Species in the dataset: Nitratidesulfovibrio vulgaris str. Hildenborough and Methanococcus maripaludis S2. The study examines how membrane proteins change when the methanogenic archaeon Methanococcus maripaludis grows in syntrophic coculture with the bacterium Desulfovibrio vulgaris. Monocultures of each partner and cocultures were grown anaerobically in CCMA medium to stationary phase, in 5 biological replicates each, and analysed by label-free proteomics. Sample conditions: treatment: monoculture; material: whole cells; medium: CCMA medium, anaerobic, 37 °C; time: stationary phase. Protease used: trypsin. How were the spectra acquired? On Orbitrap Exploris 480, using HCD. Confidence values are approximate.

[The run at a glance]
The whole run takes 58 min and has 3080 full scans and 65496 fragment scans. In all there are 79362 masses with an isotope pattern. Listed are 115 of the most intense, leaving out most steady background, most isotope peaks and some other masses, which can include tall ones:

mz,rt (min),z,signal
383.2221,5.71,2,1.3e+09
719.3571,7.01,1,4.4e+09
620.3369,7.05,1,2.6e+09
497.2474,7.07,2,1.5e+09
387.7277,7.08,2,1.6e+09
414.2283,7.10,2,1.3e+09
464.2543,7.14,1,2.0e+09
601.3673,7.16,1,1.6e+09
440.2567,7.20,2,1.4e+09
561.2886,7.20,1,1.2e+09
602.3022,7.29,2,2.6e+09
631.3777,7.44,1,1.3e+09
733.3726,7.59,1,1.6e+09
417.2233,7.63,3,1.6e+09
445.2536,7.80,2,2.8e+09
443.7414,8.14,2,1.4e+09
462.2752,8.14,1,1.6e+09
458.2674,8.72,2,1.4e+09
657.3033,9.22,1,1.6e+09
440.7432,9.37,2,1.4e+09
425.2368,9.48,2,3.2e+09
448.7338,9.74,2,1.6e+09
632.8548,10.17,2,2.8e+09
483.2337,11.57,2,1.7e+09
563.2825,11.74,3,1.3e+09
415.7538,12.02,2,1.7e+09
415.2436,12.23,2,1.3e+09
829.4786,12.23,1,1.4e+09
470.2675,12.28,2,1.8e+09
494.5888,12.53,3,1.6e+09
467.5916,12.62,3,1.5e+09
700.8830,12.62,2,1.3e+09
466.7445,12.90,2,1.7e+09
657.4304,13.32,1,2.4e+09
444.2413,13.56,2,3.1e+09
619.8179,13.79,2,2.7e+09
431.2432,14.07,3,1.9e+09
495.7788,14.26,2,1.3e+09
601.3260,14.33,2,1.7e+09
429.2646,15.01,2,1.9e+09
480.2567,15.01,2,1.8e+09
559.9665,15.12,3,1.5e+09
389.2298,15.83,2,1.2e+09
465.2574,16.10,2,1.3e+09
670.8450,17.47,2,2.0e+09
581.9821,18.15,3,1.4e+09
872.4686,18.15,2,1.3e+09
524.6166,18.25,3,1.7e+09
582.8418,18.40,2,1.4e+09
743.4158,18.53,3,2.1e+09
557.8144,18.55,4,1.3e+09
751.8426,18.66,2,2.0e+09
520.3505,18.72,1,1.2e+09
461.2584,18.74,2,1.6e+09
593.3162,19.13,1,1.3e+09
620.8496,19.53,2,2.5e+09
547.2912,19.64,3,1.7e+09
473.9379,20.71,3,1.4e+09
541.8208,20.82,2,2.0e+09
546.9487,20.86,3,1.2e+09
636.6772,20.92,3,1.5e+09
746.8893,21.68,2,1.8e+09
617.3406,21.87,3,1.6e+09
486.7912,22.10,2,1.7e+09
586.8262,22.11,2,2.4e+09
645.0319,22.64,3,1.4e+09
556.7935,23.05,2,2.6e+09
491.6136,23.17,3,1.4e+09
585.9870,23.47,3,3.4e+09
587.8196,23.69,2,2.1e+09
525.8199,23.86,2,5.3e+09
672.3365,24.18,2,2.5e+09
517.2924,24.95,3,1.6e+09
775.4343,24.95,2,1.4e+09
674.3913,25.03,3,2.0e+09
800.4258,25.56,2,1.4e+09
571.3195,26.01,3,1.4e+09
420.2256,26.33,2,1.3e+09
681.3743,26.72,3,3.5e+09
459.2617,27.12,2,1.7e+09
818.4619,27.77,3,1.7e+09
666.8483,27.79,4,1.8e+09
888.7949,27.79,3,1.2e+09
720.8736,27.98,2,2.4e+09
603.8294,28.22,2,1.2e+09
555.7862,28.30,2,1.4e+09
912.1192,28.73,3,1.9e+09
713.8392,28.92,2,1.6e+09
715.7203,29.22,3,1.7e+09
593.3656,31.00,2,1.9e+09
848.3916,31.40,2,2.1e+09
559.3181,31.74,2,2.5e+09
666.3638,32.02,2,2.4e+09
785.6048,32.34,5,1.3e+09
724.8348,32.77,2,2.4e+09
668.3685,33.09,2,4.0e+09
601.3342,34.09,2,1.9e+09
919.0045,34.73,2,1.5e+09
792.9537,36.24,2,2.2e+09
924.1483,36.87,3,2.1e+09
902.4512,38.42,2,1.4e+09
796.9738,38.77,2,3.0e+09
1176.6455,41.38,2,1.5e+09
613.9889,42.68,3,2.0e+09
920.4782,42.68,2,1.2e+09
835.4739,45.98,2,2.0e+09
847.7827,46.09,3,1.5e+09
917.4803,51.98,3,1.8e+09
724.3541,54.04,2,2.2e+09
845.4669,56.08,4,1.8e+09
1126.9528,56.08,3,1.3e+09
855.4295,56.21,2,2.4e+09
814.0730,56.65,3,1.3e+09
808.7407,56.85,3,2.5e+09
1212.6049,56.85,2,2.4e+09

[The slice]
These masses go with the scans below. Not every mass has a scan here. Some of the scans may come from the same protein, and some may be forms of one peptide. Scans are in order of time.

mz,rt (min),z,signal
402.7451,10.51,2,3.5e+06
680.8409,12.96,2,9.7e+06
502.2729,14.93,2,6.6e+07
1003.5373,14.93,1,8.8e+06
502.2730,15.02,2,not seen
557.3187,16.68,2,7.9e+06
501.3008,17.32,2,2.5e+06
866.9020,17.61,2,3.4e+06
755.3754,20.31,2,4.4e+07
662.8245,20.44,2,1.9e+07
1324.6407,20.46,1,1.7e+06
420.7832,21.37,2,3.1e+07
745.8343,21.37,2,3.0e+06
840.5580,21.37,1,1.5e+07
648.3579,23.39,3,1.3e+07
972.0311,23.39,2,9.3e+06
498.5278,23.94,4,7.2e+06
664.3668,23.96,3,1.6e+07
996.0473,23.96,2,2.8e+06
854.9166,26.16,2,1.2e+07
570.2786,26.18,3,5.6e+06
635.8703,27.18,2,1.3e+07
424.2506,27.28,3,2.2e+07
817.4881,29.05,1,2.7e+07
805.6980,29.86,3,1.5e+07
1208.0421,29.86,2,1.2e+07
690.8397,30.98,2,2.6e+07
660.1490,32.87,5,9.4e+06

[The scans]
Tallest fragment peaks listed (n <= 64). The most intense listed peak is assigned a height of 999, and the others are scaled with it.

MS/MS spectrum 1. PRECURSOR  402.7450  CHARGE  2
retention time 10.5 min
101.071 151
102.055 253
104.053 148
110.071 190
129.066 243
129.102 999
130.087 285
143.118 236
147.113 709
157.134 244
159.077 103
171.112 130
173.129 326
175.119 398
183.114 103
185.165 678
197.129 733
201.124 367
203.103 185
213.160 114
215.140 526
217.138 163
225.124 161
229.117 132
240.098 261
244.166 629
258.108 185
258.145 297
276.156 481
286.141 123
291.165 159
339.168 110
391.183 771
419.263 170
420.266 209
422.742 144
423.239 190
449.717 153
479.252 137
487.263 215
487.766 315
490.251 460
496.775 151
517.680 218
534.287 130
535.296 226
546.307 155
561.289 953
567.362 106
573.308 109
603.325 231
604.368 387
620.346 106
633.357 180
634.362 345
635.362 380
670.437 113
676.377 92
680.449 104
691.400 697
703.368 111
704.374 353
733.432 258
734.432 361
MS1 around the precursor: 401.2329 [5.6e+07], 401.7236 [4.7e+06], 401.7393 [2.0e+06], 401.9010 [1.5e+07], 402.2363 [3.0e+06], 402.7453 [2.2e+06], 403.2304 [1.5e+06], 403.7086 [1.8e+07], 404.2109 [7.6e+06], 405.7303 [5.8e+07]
Suggested sequence: unknown

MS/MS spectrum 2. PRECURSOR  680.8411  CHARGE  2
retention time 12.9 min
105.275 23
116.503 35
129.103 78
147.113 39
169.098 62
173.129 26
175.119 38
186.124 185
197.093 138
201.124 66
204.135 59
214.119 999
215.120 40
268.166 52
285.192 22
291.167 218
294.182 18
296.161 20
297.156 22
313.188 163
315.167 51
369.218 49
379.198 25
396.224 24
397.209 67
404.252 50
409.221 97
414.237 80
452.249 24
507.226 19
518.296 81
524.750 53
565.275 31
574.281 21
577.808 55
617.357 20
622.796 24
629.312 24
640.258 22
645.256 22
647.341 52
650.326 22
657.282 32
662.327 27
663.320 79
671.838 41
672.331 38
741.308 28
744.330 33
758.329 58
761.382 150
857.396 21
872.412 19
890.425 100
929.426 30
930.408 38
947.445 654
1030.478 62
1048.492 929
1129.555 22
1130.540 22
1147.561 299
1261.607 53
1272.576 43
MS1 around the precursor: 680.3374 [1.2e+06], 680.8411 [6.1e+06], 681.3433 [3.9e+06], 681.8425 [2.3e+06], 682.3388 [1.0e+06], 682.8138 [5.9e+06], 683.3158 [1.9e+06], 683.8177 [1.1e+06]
Suggested sequence: VNVTGENENISGK, confident, 99%
Fragment ions: 129.103 [y1-H2O] | 147.113 [y1] | 173.129 [int VT-CO] | 186.124 [a2] | 197.093 [b2-NH3] | 201.124 [int VT] | 204.135 [y2] | 214.119 [b2] | 285.192 [a3] | 291.167 [y3] | 296.161 [b3-NH3] | 313.188 [b3] | 315.167 [y6-H2O 2+] | 396.224 [b4-H2O] | 397.209 [b4-NH3] | 404.252 [y4] | 414.237 [b4] | 518.296 [y5] | 524.750 [y10 2+] | 565.275 [y11-H2O 2+] | 574.281 [y11 2+] | 622.796 [y12-NH3 2+] | 647.341 [y6] | 671.838 [precursor-H2O 2+] | 672.331 [precursor-NH3 2+] | 761.382 [y7] | 872.412 [y8-H2O] | 890.425 [y8] | 929.426 [y9-H2O] | 947.445 [y9] | 1030.478 [y10-H2O] | 1048.492 [y10] | 1129.555 [y11-H2O] | 1130.540 [y11-NH3] | 1147.561 [y11] | 1261.607 [y12]

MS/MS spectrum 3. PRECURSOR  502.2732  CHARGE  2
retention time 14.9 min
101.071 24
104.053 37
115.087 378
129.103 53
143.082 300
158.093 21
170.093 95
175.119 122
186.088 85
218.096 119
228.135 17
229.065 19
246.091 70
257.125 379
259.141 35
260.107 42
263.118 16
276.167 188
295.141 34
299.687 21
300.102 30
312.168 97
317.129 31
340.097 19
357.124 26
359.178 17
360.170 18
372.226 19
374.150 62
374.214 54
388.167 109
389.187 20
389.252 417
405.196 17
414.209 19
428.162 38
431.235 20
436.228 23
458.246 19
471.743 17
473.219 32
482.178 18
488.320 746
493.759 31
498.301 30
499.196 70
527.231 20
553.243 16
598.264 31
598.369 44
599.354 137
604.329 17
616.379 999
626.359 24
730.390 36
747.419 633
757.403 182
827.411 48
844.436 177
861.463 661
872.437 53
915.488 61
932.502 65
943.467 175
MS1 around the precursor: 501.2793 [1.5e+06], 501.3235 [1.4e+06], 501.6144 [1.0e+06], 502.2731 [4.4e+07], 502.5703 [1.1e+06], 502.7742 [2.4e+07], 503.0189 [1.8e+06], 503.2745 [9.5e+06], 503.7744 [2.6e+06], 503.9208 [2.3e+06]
Suggested sequence: AANMQVITR, confident, 99%
Fragment ions: 101.071 [imm Q] | 104.053 [imm M] | 115.087 [a2] | 143.082 [b2] | 158.093 [y1-NH3] | 175.119 [y1] | 186.088 [int AN] | 218.096 [int NM-CO] | 228.135 [int QV] | 246.091 [int NM] | 257.125 [b3] | 259.141 [y2-NH3] | 260.107 [int MQ] | 276.167 [y2] | 299.687 [y5-H2O 2+] | 317.129 [int ANM] | 359.178 [int MQV] | 360.170 [a4] | 372.226 [y3-NH3] | 374.150 [int NMQ] | 374.214 [y6 2+] | 388.167 [b4] | 389.252 [y3] | 431.235 [y7 2+] | 473.219 [int NMQV] | 488.320 [y4] | 493.759 [precursor-NH3 2+] | 499.196 [b5-NH3] | 598.264 [b6-NH3] | 598.369 [y5-H2O] | 599.354 [y5-NH3] | 616.379 [y5] | 730.390 [y6-NH3] | 747.419 [y6] | 844.436 [y7-NH3] | 861.463 [y7] | 932.502 [y8]

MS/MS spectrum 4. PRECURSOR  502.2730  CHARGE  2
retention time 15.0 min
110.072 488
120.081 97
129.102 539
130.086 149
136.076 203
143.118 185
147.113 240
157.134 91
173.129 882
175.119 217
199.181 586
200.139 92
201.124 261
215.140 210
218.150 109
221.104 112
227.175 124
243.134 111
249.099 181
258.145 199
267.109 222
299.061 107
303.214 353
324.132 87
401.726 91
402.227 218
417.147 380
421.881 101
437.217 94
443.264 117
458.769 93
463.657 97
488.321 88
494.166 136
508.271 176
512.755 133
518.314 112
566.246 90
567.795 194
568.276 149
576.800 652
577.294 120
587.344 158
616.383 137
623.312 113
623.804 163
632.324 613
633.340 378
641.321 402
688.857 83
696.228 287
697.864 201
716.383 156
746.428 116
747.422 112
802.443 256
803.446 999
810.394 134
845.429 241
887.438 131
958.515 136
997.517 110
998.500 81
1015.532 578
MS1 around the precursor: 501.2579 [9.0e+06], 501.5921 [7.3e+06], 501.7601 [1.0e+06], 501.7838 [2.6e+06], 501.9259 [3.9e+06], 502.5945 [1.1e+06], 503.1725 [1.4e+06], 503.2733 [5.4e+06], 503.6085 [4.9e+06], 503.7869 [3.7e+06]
Same precursor as scan 3 and at about the same time. Recurring here: scan 3's y1, y4, y5 and y6.
Suggested sequence: AANMQVITR, fairly confident, 90%
Fragment ions: 175.119 [y1] | 488.321 [y4] | 616.383 [y5] | 747.422 [y6]

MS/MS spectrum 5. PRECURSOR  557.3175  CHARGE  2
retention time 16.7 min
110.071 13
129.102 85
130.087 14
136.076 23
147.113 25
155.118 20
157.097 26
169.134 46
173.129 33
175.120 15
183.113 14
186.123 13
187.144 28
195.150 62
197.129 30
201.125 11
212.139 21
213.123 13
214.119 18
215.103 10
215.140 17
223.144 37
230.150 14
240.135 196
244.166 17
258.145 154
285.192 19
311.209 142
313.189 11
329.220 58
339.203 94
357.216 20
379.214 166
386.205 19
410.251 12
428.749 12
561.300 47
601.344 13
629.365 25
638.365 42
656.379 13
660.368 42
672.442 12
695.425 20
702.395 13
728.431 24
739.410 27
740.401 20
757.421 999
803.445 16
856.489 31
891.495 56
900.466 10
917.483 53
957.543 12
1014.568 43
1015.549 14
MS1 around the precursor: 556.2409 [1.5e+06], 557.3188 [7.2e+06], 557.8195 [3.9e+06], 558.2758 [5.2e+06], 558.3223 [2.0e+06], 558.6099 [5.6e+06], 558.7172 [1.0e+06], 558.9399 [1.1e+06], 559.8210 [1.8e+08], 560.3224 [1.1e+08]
Suggested sequence: VTGQPGEAVKK, leaning, 65% or something unlisted, doubtful, 35%
Fragment ions: 129.102 [y1-H2O] | 130.087 [y1-NH3] | 147.113 [y1] | 173.129 [a2] | 183.113 [b2-H2O] | 201.125 [b2] | 230.150 [a3] | 240.135 [b3-H2O] | 258.145 [b3] | 386.205 [b4] | 428.749 [y8 2+] | 728.431 [y7] | 856.489 [y8] | 1014.568 [y10]

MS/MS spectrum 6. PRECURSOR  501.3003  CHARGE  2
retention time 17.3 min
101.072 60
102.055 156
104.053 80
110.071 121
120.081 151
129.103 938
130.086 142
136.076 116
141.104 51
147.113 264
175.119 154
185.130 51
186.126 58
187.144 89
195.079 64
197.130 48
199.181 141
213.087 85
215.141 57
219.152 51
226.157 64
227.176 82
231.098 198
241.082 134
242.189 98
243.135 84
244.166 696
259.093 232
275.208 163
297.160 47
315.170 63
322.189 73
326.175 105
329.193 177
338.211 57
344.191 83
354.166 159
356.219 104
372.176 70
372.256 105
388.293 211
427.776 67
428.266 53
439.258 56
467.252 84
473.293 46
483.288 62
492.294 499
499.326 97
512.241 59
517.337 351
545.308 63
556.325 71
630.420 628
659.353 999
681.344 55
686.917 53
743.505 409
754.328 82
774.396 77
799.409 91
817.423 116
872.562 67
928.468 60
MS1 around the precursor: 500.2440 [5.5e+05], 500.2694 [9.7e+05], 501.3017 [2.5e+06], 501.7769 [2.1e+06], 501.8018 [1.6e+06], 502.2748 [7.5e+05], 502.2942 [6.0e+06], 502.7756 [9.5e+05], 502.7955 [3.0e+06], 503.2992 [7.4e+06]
Suggested sequence: EEILELKK, confident, 99%
Fragment ions: 102.055 [a1] | 129.103 [y1-H2O] | 130.086 [y1-NH3] | 147.113 [y1] | 199.181 [int IL-CO] | 215.141 [int EI-CO] | 227.176 [int IL] | 231.098 [a2] | 241.082 [b2-H2O] | 242.189 [int LK] | 243.135 [int EI] | 259.093 [b2] | 275.208 [y2] | 338.211 [int EIL-H2O] | 354.166 [b3-H2O] | 356.219 [int EIL] | 372.176 [b3] | 372.256 [y6 2+] | 388.293 [y3] | 427.776 [y7-H2O 2+] | 428.266 [y7-NH3 2+] | 467.252 [b4-H2O] | 492.294 [precursor-H2O 2+] | 499.326 [y4-H2O] | 517.337 [y4] | 630.420 [y5] | 743.505 [y6]

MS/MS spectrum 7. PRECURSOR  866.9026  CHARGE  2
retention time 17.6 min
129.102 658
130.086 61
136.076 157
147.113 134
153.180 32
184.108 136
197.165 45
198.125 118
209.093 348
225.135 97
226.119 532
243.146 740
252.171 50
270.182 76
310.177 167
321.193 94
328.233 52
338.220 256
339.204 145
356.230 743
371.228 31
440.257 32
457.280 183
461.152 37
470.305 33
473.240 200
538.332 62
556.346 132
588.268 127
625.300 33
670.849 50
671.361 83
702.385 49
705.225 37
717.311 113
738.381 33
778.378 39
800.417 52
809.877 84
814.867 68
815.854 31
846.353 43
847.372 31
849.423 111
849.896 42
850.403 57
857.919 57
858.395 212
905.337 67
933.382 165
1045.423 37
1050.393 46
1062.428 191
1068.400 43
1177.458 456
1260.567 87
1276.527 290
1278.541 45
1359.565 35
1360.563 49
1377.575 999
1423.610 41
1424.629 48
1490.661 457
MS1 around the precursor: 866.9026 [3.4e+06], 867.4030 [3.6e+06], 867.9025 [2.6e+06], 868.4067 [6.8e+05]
Suggested sequence: NKITVDESEEDYYK, confident, 99%
Fragment ions: 129.102 [y1-H2O] | 130.086 [y1-NH3] | 136.076 [imm Y] | 147.113 [y1] | 225.135 [b2-H2O] | 226.119 [b2-NH3] | 243.146 [b2] | 310.177 [y2] | 328.233 [a3] | 338.220 [b3-H2O] | 339.204 [b3-NH3] | 356.230 [b3] | 457.280 [b4] | 461.152 [int DESE] | 473.240 [y3] | 538.332 [b5-H2O] | 556.346 [b5] | 588.268 [y4] | 717.311 [y5] | 800.417 [b7] | 809.877 [y13 2+] | 846.353 [y6] | 858.395 [precursor-NH3 2+] | 933.382 [y7] | 1062.428 [y8] | 1177.458 [y9] | 1260.567 [b11] | 1276.527 [y10] | 1359.565 [y11-H2O] | 1360.563 [y11-H2O 13C] | 1377.575 [y11] | 1490.661 [y12]

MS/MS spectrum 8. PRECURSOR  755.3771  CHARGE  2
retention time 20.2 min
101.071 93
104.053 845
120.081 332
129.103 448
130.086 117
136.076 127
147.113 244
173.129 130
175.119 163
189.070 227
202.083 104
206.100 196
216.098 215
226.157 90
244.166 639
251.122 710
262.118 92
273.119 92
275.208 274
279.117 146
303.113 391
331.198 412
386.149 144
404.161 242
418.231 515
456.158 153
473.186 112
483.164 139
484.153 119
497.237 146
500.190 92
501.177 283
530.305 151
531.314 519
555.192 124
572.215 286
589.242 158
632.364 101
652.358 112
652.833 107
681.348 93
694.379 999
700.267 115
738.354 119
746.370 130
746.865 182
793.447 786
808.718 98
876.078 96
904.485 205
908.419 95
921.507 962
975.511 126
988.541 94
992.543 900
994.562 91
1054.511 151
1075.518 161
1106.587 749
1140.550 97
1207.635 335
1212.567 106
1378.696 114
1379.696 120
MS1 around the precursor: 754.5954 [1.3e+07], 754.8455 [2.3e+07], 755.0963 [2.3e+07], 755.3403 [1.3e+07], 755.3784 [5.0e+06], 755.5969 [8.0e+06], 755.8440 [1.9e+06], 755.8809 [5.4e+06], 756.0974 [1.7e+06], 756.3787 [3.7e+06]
Suggested sequence: MGNTNAQVYLSSPK, confident, 99%
Fragment ions: 101.071 [imm Q] | 104.053 [imm M] | 129.103 [y1-H2O] | 130.086 [y1-NH3] | 136.076 [imm Y] | 147.113 [y1] | 189.070 [b2] | 216.098 [int NT] | 226.157 [y2-H2O] | 244.166 [y2] | 273.119 [int GNT] | 303.113 [b3] | 331.198 [y3] | 386.149 [b4-H2O] | 404.161 [b4] | 418.231 [y4] | 500.190 [b5-H2O] | 501.177 [b5-NH3] | 531.314 [y5] | 572.215 [b6-NH3] | 589.242 [b6] | 652.833 [y12-NH3 2+] | 694.379 [y6] | 700.267 [b7-NH3] | 746.370 [precursor-H2O 2+] | 746.865 [precursor-NH3 2+] | 793.447 [y7] | 904.485 [y8-NH3] | 921.507 [y8] | 975.511 [y9-NH3] | 992.543 [y9] | 1106.587 [y10] | 1207.635 [y11] | 1378.696 [y13] | 1379.696 [y13 13C]

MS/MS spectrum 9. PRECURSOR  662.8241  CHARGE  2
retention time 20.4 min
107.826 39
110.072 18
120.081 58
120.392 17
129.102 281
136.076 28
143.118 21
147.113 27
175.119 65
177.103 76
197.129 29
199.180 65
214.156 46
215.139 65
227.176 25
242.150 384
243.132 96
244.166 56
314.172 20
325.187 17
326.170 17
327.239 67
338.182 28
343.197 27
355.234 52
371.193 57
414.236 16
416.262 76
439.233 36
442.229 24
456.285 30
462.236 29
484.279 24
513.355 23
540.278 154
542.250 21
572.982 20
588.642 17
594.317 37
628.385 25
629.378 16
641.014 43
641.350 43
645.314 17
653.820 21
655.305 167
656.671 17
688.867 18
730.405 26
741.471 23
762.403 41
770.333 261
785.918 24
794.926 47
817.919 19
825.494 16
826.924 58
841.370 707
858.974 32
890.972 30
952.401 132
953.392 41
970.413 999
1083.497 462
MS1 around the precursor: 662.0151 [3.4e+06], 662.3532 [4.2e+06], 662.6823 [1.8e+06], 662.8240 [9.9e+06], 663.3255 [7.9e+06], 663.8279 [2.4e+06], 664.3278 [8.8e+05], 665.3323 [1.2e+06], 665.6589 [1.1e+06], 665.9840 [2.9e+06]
Suggested sequence: AGIIEADDTTYR, confident, 99%
Fragment ions: 136.076 [imm Y] | 175.119 [y1] | 199.180 [int II-CO] | 214.156 [a3] | 215.139 [int IE-CO] | 227.176 [int II] | 242.150 [b3] | 243.132 [int IE] | 314.172 [int IEA] | 327.239 [a4] | 338.182 [y2] | 355.234 [b4] | 439.233 [y3] | 456.285 [a5] | 484.279 [b5] | 540.278 [y4] | 542.250 [y9 2+] | 653.820 [precursor-H2O 2+] | 655.305 [y5] | 770.333 [y6] | 841.370 [y7] | 952.401 [y8-H2O] | 953.392 [y8-NH3] | 970.413 [y8] | 1083.497 [y9]

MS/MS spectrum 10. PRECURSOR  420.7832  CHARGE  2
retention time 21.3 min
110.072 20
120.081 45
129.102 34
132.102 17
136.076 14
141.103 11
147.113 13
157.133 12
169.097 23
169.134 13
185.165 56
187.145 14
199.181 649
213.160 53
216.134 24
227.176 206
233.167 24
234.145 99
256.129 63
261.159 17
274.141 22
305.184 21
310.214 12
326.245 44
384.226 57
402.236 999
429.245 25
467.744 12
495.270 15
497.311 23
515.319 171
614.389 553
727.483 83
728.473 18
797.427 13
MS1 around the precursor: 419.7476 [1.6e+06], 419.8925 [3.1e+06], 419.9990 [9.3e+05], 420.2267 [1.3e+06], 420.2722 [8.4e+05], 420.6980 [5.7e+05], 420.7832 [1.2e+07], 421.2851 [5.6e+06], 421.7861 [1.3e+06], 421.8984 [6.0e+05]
Suggested sequence: LIVIPASK, confident, 99%
Fragment ions: 129.102 [y1-H2O] | 141.103 [int PA-CO] | 147.113 [y1] | 169.097 [int PA] | 185.165 [int IV-CO] | 199.181 [a2] | 213.160 [int IV] | 216.134 [y2-H2O] | 227.176 [b2] | 234.145 [y2] | 256.129 [int PAS] | 305.184 [y3] | 310.214 [int VIP] | 326.245 [b3] | 384.226 [y4-H2O] | 402.236 [y4] | 497.311 [y5-H2O] | 515.319 [y5] | 614.389 [y6]

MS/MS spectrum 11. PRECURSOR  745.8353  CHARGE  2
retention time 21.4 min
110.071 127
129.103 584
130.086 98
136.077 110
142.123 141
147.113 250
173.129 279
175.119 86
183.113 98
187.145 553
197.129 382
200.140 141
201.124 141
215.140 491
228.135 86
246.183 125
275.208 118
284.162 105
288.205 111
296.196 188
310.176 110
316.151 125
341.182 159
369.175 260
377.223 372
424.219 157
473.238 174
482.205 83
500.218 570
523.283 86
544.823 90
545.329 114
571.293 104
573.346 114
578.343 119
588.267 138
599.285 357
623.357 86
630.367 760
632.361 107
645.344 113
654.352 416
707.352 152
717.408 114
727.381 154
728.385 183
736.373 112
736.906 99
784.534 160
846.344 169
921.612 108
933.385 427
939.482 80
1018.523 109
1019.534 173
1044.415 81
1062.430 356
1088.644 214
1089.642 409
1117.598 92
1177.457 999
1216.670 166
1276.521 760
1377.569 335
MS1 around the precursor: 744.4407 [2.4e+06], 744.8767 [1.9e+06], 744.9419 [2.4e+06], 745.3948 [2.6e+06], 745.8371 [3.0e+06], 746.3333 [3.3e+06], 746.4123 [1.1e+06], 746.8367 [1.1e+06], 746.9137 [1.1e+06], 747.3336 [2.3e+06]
Relative to scan 7, this peptide measures about 242.13 Da lighter. Shared peaks include that scan's y3, y4, y6, y7, y8, y9, y10 and y11. Shifted by that mass: that scan's b4 to 215.140 (b2 here).
Suggested sequence: ITVDESEEDYYK, confident, 99%
Fragment ions: 129.103 [y1-H2O] | 130.086 [y1-NH3] | 136.077 [imm Y] | 147.113 [y1] | 187.145 [a2] | 197.129 [b2-H2O] | 215.140 [b2] | 296.196 [b3-H2O] | 310.176 [y2] | 316.151 [int TVD] | 473.238 [y3] | 588.267 [y4] | 846.344 [y6] | 933.385 [y7] | 1044.415 [y8-H2O] | 1062.430 [y8] | 1177.457 [y9] | 1276.521 [y10] | 1377.569 [y11]

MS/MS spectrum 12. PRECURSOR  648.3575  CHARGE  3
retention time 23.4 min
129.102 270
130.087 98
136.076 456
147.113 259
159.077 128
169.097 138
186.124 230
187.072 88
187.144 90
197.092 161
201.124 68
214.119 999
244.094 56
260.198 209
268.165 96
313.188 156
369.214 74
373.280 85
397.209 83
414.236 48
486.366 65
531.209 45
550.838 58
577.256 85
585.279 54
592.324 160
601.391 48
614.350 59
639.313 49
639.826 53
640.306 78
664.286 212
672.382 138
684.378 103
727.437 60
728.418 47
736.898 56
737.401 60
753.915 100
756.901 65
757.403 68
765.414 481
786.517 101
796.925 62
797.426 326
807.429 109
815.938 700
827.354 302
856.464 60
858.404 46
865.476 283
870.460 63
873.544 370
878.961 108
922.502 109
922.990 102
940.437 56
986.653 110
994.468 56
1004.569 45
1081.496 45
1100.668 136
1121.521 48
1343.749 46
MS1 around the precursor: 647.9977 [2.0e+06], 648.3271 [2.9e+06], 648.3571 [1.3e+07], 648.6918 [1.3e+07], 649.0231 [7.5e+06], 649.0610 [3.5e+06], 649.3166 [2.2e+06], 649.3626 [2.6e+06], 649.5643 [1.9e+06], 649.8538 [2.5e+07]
Relative to scan 2, this peptide measures about 582.38 Da heavier. Shared peaks include scan 2's b2, b3, b4 and y1. Shifted by that mass, divided by the ion's charge: that scan's y2 to 786.517 (y7 here), y3 to 873.544 (y8 here), y5 to 1100.668 (y10 here), y7 to 1343.749 (y12 here), y10 2+ to 815.938 (y15 2+ here).
Suggested sequence: VNVTGENENISGKDIILK, confident, 99%
Fragment ions: 129.102 [y1-H2O] | 130.087 [y1-NH3] | 147.113 [y1] | 159.077 [int TG] | 186.124 [a2] | 187.072 [int GE] | 187.144 [y3 2+] | 197.092 [b2-NH3] | 201.124 [int VT] | 214.119 [b2] | 244.094 [int EN] | 260.198 [y2] | 313.188 [b3] | 373.280 [y3] | 397.209 [b4-NH3] | 414.236 [b4] | 486.366 [y4] | 550.838 [y10 2+] | 601.391 [y5] | 672.382 [y12 2+] | 736.898 [y13 2+] | 737.401 [y13 2+ 13C] | 756.901 [y14-NH3 2+] | 757.403 [y14-NH3 2+ 13C] | 765.414 [y14 2+] | 786.517 [y7] | 807.429 [y15-NH3 2+] | 815.938 [y15 2+] | 856.464 [y16-H2O 2+] | 865.476 [y16 2+] | 873.544 [y8] | 922.502 [y17 2+] | 1100.668 [y10] | 1343.749 [y12]

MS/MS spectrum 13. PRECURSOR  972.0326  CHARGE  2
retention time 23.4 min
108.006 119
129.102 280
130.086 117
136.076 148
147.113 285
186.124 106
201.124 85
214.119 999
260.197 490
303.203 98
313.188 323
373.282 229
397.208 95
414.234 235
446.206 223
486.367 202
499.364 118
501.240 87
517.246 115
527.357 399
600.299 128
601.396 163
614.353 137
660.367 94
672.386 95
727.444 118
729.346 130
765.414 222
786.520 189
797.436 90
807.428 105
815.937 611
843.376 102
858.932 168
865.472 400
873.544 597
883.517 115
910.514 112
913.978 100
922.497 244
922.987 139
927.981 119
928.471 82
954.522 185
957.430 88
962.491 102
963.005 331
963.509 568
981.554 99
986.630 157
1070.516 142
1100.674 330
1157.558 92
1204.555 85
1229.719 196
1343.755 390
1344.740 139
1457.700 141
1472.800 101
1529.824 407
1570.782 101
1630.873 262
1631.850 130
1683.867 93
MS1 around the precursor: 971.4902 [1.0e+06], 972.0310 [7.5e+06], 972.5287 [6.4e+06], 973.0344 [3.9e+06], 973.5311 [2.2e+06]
The same neutral mass as scan 12, at another charge and at about the same time. The peaks in common include that scan's y8, y10, y12, y12 2+, y14 2+, y15 2+, y16 2+ and y17 2+.
Suggested sequence: VNVTGENENISGKDIILK, confident, 99%
Fragment ions: 129.102 [y1-H2O] | 130.086 [y1-NH3] | 147.113 [y1] | 186.124 [a2] | 201.124 [int VT] | 214.119 [b2] | 260.197 [y2] | 313.188 [b3] | 373.282 [y3] | 397.208 [b4-NH3] | 414.234 [b4] | 486.367 [y4] | 600.299 [b6] | 601.396 [y5] | 672.386 [y12 2+] | 729.346 [b14 2+] | 765.414 [y14 2+] | 786.520 [y7] | 807.428 [y15-NH3 2+] | 815.937 [y15 2+] | 843.376 [b8] | 865.472 [y16 2+] | 873.544 [y8] | 913.978 [y17-NH3 2+] | 922.497 [y17 2+] | 957.430 [b9] | 963.509 [precursor-NH3 2+] | 986.630 [y9] | 1070.516 [b10] | 1100.674 [y10] | 1157.558 [b11] | 1229.719 [y11] | 1343.755 [y12] | 1457.700 [b14] | 1472.800 [y13] | 1529.824 [y14] | 1570.782 [b15] | 1630.873 [y15] | 1683.867 [b16]

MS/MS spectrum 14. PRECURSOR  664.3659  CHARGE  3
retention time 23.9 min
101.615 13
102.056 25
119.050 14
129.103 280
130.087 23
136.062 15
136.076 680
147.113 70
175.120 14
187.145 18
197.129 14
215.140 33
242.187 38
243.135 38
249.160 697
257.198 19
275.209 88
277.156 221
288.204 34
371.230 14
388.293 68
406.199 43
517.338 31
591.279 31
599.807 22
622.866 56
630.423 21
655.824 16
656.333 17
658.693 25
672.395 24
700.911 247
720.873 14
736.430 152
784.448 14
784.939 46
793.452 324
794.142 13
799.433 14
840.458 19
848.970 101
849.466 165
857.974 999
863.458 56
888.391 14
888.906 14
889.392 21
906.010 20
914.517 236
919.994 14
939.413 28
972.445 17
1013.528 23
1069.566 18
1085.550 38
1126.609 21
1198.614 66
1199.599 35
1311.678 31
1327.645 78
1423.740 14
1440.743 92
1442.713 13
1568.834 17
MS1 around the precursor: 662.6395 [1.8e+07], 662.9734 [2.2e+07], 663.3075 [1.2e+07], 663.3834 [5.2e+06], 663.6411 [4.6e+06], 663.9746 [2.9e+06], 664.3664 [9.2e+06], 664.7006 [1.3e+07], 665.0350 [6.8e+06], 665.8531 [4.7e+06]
Relative to scan 6, the neutral mass is about 989.49 Da heavier. Recurring here: scan 6's y1, y2, y3, y4 and y5.
Suggested sequence: YLENAGVSREEILELKK, confident, 99%
Fragment ions: 102.056 [imm E] | 129.103 [y1-H2O] | 130.087 [y1-NH3] | 136.076 [imm Y] | 147.113 [y1] | 215.140 [int LE-CO] | 242.187 [int LK] | 243.135 [int LE] | 249.160 [a2] | 257.198 [y2-H2O] | 275.209 [y2] | 277.156 [b2] | 371.230 [int ELK] | 388.293 [y3] | 406.199 [b3] | 517.338 [y4] | 591.279 [b5] | 622.866 [y10 2+] | 630.423 [y5] | 658.693 [precursor-NH3 3+] | 672.395 [y11 2+] | 700.911 [y12 2+] | 736.430 [y13 2+] | 784.448 [y14-H2O 2+] | 784.939 [y14-NH3 2+] | 793.452 [y14 2+] | 848.970 [y15-H2O 2+] | 849.466 [y15-NH3 2+] | 857.974 [y15 2+] | 906.010 [y16-NH3 2+] | 914.517 [y16 2+]

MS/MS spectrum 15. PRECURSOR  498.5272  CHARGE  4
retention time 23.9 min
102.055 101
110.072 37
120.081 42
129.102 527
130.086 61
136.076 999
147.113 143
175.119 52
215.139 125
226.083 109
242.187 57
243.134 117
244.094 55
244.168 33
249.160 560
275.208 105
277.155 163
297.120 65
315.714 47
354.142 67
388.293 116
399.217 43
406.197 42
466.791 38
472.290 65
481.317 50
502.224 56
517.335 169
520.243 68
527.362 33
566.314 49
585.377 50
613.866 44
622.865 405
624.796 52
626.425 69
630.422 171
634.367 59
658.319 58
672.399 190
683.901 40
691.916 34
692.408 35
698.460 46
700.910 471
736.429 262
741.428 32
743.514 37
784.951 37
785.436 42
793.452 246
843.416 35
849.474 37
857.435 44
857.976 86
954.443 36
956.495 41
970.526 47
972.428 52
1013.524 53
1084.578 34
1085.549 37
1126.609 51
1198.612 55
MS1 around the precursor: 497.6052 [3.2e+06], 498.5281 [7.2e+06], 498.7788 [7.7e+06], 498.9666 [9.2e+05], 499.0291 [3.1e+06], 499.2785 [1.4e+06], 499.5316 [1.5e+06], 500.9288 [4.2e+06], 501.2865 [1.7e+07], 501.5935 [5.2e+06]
The same neutral mass as scan 14, in a different charge state and at about the same time. Recurring here: scan 14's y4, y5, y10 2+, y11 2+, y12 2+, y13 2+, y14 2+ and y15 2+.
Suggested sequence: YLENAGVSREEILELKK, confident, 99%
Fragment ions: 102.055 [imm E] | 129.102 [y1-H2O] | 130.086 [y1-NH3] | 136.076 [imm Y] | 147.113 [y1] | 215.139 [int LE-CO] | 226.083 [int EN-H2O] | 242.187 [int LK] | 243.134 [int LE] | 244.094 [int EN] | 249.160 [a2] | 275.208 [y2] | 277.155 [b2] | 315.714 [y5 2+] | 388.293 [y3] | 406.197 [b3] | 502.224 [int SREE] | 517.335 [y4] | 520.243 [b4] | 613.866 [y10-H2O 2+] | 622.865 [y10 2+] | 624.796 [b11 2+] | 630.422 [y5] | 672.399 [y11 2+] | 700.910 [y12 2+] | 736.429 [y13 2+] | 793.452 [y14 2+] | 857.976 [y15 2+]

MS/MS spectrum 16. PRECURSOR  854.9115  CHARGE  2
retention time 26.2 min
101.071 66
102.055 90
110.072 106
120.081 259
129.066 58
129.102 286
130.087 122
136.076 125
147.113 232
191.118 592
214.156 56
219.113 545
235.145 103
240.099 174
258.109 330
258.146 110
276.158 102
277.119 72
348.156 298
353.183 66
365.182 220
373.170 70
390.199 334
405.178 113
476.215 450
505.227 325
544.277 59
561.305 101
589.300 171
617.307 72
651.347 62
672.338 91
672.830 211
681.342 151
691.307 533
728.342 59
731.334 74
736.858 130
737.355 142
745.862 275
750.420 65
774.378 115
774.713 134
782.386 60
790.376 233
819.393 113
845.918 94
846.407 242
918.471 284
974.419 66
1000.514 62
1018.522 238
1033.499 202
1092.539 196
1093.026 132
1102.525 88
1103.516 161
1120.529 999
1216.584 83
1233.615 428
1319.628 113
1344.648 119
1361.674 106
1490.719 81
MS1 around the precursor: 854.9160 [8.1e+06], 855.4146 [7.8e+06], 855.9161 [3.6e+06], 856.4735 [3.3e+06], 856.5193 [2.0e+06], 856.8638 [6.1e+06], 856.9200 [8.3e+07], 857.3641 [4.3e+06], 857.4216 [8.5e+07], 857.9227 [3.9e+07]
Suggested sequence: AFEQISDKVWDNEK, confident, 99%
Fragment ions: 101.071 [imm Q] | 102.055 [imm E] | 120.081 [imm F] | 129.102 [y1-H2O] | 130.087 [y1-NH3] | 147.113 [y1] | 191.118 [a2] | 219.113 [b2] | 240.099 [int EQ-H2O] | 258.109 [int EQ] | 258.146 [y2-H2O] | 276.158 [y2] | 277.119 [int FE] | 348.156 [b3] | 373.170 [y3-NH3] | 390.199 [y3] | 405.178 [int FEQ] | 476.215 [b4] | 505.227 [y4] | 561.305 [a5] | 589.300 [b5] | 617.307 [y10 2+] | 672.338 [y11-H2O 2+] | 672.830 [y11-NH3 2+] | 681.342 [y11 2+] | 691.307 [y5] | 736.858 [y12-H2O 2+] | 737.355 [y12-NH3 2+] | 745.862 [y12 2+] | 790.376 [y6] | 819.393 [y13 2+] | 845.918 [precursor-H2O 2+] | 846.407 [precursor-NH3 2+] | 918.471 [y7] | 1000.514 [b9-H2O] | 1018.522 [b9] | 1033.499 [y8] | 1102.525 [y9-H2O] | 1120.529 [y9] | 1216.584 [y10-NH3] | 1233.615 [y10] | 1319.628 [b11] | 1344.648 [y11-NH3] | 1361.674 [y11] | 1490.719 [y12]

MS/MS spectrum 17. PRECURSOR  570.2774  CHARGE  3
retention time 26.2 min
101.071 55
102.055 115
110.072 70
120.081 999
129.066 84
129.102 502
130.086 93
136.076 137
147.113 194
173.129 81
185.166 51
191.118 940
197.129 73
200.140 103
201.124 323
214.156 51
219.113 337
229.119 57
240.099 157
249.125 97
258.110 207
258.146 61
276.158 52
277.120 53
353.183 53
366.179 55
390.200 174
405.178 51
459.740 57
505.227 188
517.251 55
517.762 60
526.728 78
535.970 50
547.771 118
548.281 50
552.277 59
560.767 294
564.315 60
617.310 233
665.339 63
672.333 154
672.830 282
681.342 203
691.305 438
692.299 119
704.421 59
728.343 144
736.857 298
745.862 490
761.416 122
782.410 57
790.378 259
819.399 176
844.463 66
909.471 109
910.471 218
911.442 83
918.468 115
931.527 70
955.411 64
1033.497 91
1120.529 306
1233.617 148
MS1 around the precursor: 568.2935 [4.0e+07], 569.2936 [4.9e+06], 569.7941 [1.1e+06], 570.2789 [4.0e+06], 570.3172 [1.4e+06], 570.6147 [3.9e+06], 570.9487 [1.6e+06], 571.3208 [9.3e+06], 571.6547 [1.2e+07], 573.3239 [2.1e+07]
Same neutral mass as scan 16, in a different charge state and at about the same time. The peaks in common include that scan's y7, y8, y9, y10, y10 2+, y11 2+, y12 2+ and y13 2+.
Suggested sequence: AFEQISDKVWDNEK, confident, 99%
Fragment ions: 101.071 [imm Q] | 102.055 [imm E] | 120.081 [imm F] | 129.102 [y1-H2O] | 130.086 [y1-NH3] | 147.113 [y1] | 173.129 [int IS-CO] | 191.118 [a2] | 201.124 [int IS] | 219.113 [b2] | 240.099 [int EQ-H2O] | 249.125 [int FE-CO] | 258.110 [int EQ] | 258.146 [y2-H2O] | 276.158 [y2] | 277.120 [int FE] | 390.200 [y3] | 405.178 [int FEQ] | 459.740 [y7 2+] | 505.227 [y4] | 517.251 [y8 2+] | 560.767 [y9 2+] | 617.310 [y10 2+] | 672.333 [y11-H2O 2+] | 672.830 [y11-NH3 2+] | 681.342 [y11 2+] | 691.305 [y5] | 736.857 [y12-H2O 2+] | 745.862 [y12 2+] | 790.378 [y6] | 819.399 [y13 2+] | 918.468 [y7] | 1033.497 [y8] | 1120.529 [y9] | 1233.617 [y10]

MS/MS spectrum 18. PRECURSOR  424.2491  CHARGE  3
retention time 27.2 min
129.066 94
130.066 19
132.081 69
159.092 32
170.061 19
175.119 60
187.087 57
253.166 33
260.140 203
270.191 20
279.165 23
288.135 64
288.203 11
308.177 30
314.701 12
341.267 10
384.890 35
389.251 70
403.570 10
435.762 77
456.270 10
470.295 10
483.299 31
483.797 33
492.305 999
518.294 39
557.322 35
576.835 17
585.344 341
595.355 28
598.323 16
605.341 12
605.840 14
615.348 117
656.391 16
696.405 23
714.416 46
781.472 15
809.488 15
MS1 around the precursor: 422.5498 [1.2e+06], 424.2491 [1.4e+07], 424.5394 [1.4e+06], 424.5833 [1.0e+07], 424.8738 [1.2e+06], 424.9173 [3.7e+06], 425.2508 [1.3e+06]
Suggested sequence: TWLRVPETIR, confident, 99%
Fragment ions: 159.092 [imm W] | 175.119 [y1] | 260.140 [a2] | 270.191 [y2-H2O] | 279.165 [b4 2+] | 288.135 [b2] | 288.203 [y2] | 308.177 [y5 2+] | 389.251 [y3] | 435.762 [y7 2+] | 456.270 [int WLR] | 483.299 [y8-H2O 2+] | 483.797 [y8-H2O 2+ 13C] | 492.305 [y8 2+] | 518.294 [y4] | 557.322 [b4] | 576.835 [y9-NH3 2+] | 585.344 [y9 2+] | 598.323 [y5-NH3] | 615.348 [y5] | 656.391 [b5] | 696.405 [y6-H2O] | 714.416 [y6]

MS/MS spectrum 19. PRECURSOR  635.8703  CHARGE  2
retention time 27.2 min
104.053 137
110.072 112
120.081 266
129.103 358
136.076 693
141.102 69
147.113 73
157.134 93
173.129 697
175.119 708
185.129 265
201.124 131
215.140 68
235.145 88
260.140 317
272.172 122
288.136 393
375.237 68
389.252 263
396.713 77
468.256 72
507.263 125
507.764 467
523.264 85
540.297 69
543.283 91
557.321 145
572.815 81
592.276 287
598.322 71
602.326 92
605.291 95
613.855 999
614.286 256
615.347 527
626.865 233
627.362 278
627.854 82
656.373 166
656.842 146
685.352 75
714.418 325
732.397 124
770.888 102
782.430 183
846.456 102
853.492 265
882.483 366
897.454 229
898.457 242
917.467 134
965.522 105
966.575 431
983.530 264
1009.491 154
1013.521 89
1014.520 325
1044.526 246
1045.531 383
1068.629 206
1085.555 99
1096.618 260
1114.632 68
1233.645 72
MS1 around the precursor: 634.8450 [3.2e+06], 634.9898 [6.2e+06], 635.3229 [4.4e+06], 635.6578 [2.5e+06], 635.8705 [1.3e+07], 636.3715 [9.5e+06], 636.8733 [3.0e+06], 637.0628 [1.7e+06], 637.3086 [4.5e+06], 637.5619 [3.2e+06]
The same neutral mass as scan 18, in a different charge state and at about the same time. The peaks in common include scan 18's b2, b4, y1, y3, y5 and y6.
Suggested sequence: TWLRVPETIR, confident, 99%
Fragment ions: 175.119 [y1] | 260.140 [a2] | 288.136 [b2] | 389.252 [y3] | 540.297 [b4-NH3] | 557.321 [b4] | 598.322 [y5-NH3] | 615.347 [y5] | 626.865 [precursor-H2O 2+] | 627.362 [precursor-H2O 2+ 13C] | 714.418 [y6] | 853.492 [y7-NH3] | 882.483 [b7] | 965.522 [b8-H2O] | 966.575 [y8-NH3] | 983.530 [b8] | 1068.629 [a9] | 1096.618 [b9]

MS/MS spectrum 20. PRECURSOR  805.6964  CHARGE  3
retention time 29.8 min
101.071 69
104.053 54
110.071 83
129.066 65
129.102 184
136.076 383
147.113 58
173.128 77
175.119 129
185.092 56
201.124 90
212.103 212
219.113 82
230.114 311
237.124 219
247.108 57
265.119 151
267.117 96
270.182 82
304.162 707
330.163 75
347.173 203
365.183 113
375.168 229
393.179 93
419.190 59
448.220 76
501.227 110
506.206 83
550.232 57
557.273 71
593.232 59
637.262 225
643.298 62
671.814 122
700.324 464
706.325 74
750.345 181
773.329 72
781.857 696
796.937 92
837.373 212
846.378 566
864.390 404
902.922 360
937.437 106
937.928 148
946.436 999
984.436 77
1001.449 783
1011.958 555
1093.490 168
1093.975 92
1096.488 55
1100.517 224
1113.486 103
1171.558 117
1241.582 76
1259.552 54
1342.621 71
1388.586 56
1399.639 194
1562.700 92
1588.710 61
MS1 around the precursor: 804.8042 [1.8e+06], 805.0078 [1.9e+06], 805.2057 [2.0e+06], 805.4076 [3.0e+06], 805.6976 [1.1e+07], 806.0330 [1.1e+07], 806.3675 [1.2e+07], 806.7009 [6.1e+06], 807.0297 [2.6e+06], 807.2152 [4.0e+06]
Suggested sequence: GATYMSLEYGGNAVHNLSMDER, confident, 99%
Fragment ions: 101.071 [a2] | 104.053 [imm M] | 110.071 [imm H] | 129.066 [b2] | 136.076 [imm Y] | 173.128 [int SL-CO] | 175.119 [y1] | 201.124 [int SL] | 212.103 [b3-H2O] | 230.114 [b3] | 237.124 [int TY-CO] | 247.108 [int TY-H2O] | 265.119 [int TY] | 304.162 [y2] | 365.183 [a4] | 375.168 [b4-H2O] | 393.179 [b4] | 419.190 [y3] | 501.227 [y8 2+] | 506.206 [b5-H2O] | 550.232 [y4] | 637.262 [y5] | 643.298 [y11 2+] | 671.814 [y12 2+] | 700.324 [y13 2+] | 706.325 [b7-H2O] | 750.345 [y6] | 781.857 [y14 2+] | 837.373 [y15-H2O 2+] | 846.378 [y15 2+] | 864.390 [y7] | 902.922 [y16 2+] | 937.437 [y17-H2O 2+] | 937.928 [y17-NH3 2+] | 946.436 [y17 2+] | 1001.449 [y8] | 1011.958 [y18 2+] | 1093.490 [y19 2+] | 1100.517 [y9] | 1171.558 [y10] | 1342.621 [y12] | 1399.639 [y13] | 1562.700 [y14]
Another precursor seems to contribute: IGVVKEFMDVTDEK [z=2] - 147.113 [y1] | 270.182 [b3] | 984.436 [y8] | 1113.486 [y9] | 1241.582 [y10]

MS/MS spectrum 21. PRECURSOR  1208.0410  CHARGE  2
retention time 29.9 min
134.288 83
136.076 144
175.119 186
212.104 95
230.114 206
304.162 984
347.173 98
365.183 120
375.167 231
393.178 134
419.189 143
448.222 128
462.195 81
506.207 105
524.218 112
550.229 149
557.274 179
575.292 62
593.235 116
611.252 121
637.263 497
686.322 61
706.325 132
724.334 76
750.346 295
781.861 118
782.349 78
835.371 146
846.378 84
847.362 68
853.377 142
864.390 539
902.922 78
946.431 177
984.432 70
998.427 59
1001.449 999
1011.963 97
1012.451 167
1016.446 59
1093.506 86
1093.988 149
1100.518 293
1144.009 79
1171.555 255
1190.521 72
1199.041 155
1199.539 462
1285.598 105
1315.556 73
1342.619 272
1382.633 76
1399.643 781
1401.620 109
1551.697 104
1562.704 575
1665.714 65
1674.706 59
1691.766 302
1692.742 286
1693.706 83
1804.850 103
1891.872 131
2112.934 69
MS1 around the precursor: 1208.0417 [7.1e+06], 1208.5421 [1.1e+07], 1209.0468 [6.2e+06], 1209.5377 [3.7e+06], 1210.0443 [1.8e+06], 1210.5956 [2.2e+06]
The same neutral mass as scan 20, at another charge and at about the same time. Recurring here: that scan's y12, y13, y14, y14 2+, y15 2+, y16 2+, y17 2+ and y18 2+.
Suggested sequence: GATYMSLEYGGNAVHNLSMDER, confident, 99%
Fragment ions: 136.076 [imm Y] | 175.119 [y1] | 212.104 [b3-H2O] | 230.114 [b3] | 304.162 [y2] | 365.183 [a4] | 375.167 [b4-H2O] | 393.178 [b4] | 419.189 [y3] | 506.207 [b5-H2O] | 524.218 [b5] | 550.229 [y4] | 593.235 [b6-H2O] | 611.252 [b6] | 637.263 [y5] | 706.325 [b7-H2O] | 724.334 [b7] | 750.346 [y6] | 781.861 [y14 2+] | 835.371 [b8-H2O] | 846.378 [y15 2+] | 847.362 [y7-NH3] | 853.377 [b8] | 864.390 [y7] | 902.922 [y16 2+] | 946.431 [y17 2+] | 984.432 [y8-NH3] | 998.427 [b9-H2O] | 1001.449 [y8] | 1011.963 [y18 2+] | 1016.446 [b9] | 1100.518 [y9] | 1144.009 [y20 2+] | 1171.555 [y10] | 1199.041 [precursor-H2O 2+] | 1285.598 [y11] | 1315.556 [b13] | 1342.619 [y12] | 1399.643 [y13] | 1551.697 [b15] | 1562.704 [y14] | 1674.706 [y15-NH3] | 1891.872 [y17]

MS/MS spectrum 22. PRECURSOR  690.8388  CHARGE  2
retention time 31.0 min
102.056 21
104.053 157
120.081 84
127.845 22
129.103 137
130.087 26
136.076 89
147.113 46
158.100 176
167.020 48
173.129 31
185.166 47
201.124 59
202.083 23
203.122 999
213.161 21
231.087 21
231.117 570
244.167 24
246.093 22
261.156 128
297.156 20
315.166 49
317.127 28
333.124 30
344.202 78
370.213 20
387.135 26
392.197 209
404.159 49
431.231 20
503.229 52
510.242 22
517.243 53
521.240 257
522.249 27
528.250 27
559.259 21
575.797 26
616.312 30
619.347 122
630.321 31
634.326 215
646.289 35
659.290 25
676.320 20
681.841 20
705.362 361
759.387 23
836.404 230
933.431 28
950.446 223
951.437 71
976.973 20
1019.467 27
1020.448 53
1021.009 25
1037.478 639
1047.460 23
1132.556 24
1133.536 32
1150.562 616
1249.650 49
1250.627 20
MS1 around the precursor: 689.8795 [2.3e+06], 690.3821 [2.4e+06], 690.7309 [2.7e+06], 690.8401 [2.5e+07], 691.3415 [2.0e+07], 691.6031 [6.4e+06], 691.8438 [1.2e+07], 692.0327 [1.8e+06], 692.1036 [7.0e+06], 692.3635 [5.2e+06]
Suggested sequence: MVLSNMAIEMGGK, confident, 99%
Fragment ions: 102.056 [imm E] | 104.053 [imm M] | 129.103 [y1-H2O] | 130.087 [y1-NH3] | 147.113 [y1] | 173.129 [int LS-CO] | 185.166 [int VL-CO] | 201.124 [int LS] | 202.083 [int SN] | 203.122 [a2] | 213.161 [int VL] | 231.117 [b2] | 246.093 [int NM] | 261.156 [y3] | 297.156 [int LSN-H2O] | 315.166 [int LSN] | 317.127 [int NMA] | 333.124 [int SNM] | 344.202 [b3] | 392.197 [y4] | 404.159 [int SNMA] | 431.231 [b4] | 503.229 [y5-H2O] | 510.242 [y10-H2O 2+] | 521.240 [y5] | 528.250 [b5-NH3] | 616.312 [y6-H2O] | 634.326 [y6] | 659.290 [b6-NH3] | 676.320 [b6] | 681.841 [precursor-H2O 2+] | 705.362 [y7] | 836.404 [y8] | 950.446 [y9] | 1019.467 [y10-H2O] | 1020.448 [y10-NH3] | 1037.478 [y10] | 1132.556 [y11-H2O] | 1133.536 [y11-NH3] | 1150.562 [y11]

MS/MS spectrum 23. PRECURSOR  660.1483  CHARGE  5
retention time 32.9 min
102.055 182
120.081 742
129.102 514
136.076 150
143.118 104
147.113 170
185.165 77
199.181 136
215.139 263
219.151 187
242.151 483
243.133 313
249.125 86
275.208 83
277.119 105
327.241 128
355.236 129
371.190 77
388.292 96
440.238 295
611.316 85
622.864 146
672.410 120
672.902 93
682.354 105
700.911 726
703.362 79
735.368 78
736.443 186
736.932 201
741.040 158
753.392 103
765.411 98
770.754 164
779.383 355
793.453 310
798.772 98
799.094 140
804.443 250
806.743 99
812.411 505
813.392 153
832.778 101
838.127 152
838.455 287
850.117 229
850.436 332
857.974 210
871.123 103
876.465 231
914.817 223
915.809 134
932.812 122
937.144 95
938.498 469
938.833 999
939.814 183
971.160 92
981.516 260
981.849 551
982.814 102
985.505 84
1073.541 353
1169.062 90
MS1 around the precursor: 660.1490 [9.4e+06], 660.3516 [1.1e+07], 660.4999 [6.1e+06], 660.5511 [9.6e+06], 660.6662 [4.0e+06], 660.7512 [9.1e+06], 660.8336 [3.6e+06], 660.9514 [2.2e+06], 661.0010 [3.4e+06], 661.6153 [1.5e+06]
Compared with scan 15, this peptide measures about 1305.63 Da heavier. The peaks in common include that scan's y1, y2, y3, y10 2+, y11 2+, y12 2+, y14 2+ and y15 2+.
Suggested sequence: AGIIEADDTTYRYLENAGVSREEILELKK, confident, 99%
Fragment ions: 102.055 [imm E] | 129.102 [y1-H2O] | 136.076 [imm Y] | 147.113 [y1] | 242.151 [b3] | 275.208 [y2] | 327.241 [a4] | 355.236 [b4] | 388.292 [y3] | 622.864 [y10 2+] | 672.410 [y11 2+] | 700.911 [y12 2+] | 770.754 [y19 3+] | 793.453 [y14 2+] | 804.443 [y20 3+] | 838.127 [y21 3+] | 838.455 [y21 3+ 13C] | 857.974 [y15 2+] | 876.465 [y22 3+] | 914.817 [y23 3+] | 938.498 [y24 3+] | 938.833 [y24 3+ 13C] | 981.516 [y25 3+] | 981.849 [y25 3+ 13C]

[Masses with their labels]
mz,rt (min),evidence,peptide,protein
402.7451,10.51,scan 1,not assigned,-
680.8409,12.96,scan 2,VNVTGENENISGK,leuC
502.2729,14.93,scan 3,AANMQVITR,leuC
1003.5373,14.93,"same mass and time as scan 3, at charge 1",AANMQVITR,leuC
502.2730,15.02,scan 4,AANMQVITR,leuC
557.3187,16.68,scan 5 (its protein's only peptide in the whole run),VTGQPGEAVKK (uncertain),"Multidrug resistance protein MdtA-like barrel-sandwich hybrid domain-containing protein (Q72EN3), if the peptide is right (rests on one peptide)"
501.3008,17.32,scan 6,EEILELKK,leuC
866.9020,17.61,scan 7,NKITVDESEEDYYK,leuC
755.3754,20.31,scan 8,MGNTNAQVYLSSPK,leuC
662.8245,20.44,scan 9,AGIIEADDTTYR,leuC
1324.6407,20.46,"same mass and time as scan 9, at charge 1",AGIIEADDTTYR,leuC
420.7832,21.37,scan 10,LIVIPASK,leuC
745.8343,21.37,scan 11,ITVDESEEDYYK,leuC
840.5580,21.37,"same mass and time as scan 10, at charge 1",LIVIPASK,leuC
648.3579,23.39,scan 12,VNVTGENENISGKDIILK,leuC
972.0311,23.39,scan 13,VNVTGENENISGKDIILK,leuC
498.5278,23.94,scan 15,YLENAGVSREEILELKK,leuC
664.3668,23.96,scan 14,YLENAGVSREEILELKK,leuC
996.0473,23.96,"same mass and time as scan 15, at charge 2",YLENAGVSREEILELKK,leuC
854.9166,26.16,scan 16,AFEQISDKVWDNEK,leuC
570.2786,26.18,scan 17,AFEQISDKVWDNEK,leuC
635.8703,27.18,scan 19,TWLRVPETIR,leuC
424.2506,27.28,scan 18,TWLRVPETIR,leuC
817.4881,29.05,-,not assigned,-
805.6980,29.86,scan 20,GATYMSLEYGGNAVHNLSMDER,leuC
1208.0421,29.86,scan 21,GATYMSLEYGGNAVHNLSMDER,leuC
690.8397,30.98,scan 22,MVLSNMAIEMGGK,leuC
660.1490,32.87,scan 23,AGIIEADDTTYRYLENAGVSREEILELKK,leuC

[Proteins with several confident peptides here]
- Scans 2, 3, 4, 6, 7, 8, 9, 10, 11, 12, 13, 14, 15, 16, 17, 18, 19, 20, 21, 22 and 23: 15 peptides of 3-isopropylmalate dehydratase large subunit (leuC, Q6LX72). These scans cover residues 42-55, 71-79, 148-175, 184-261, 328-335 and 391-404 of its 418 residues.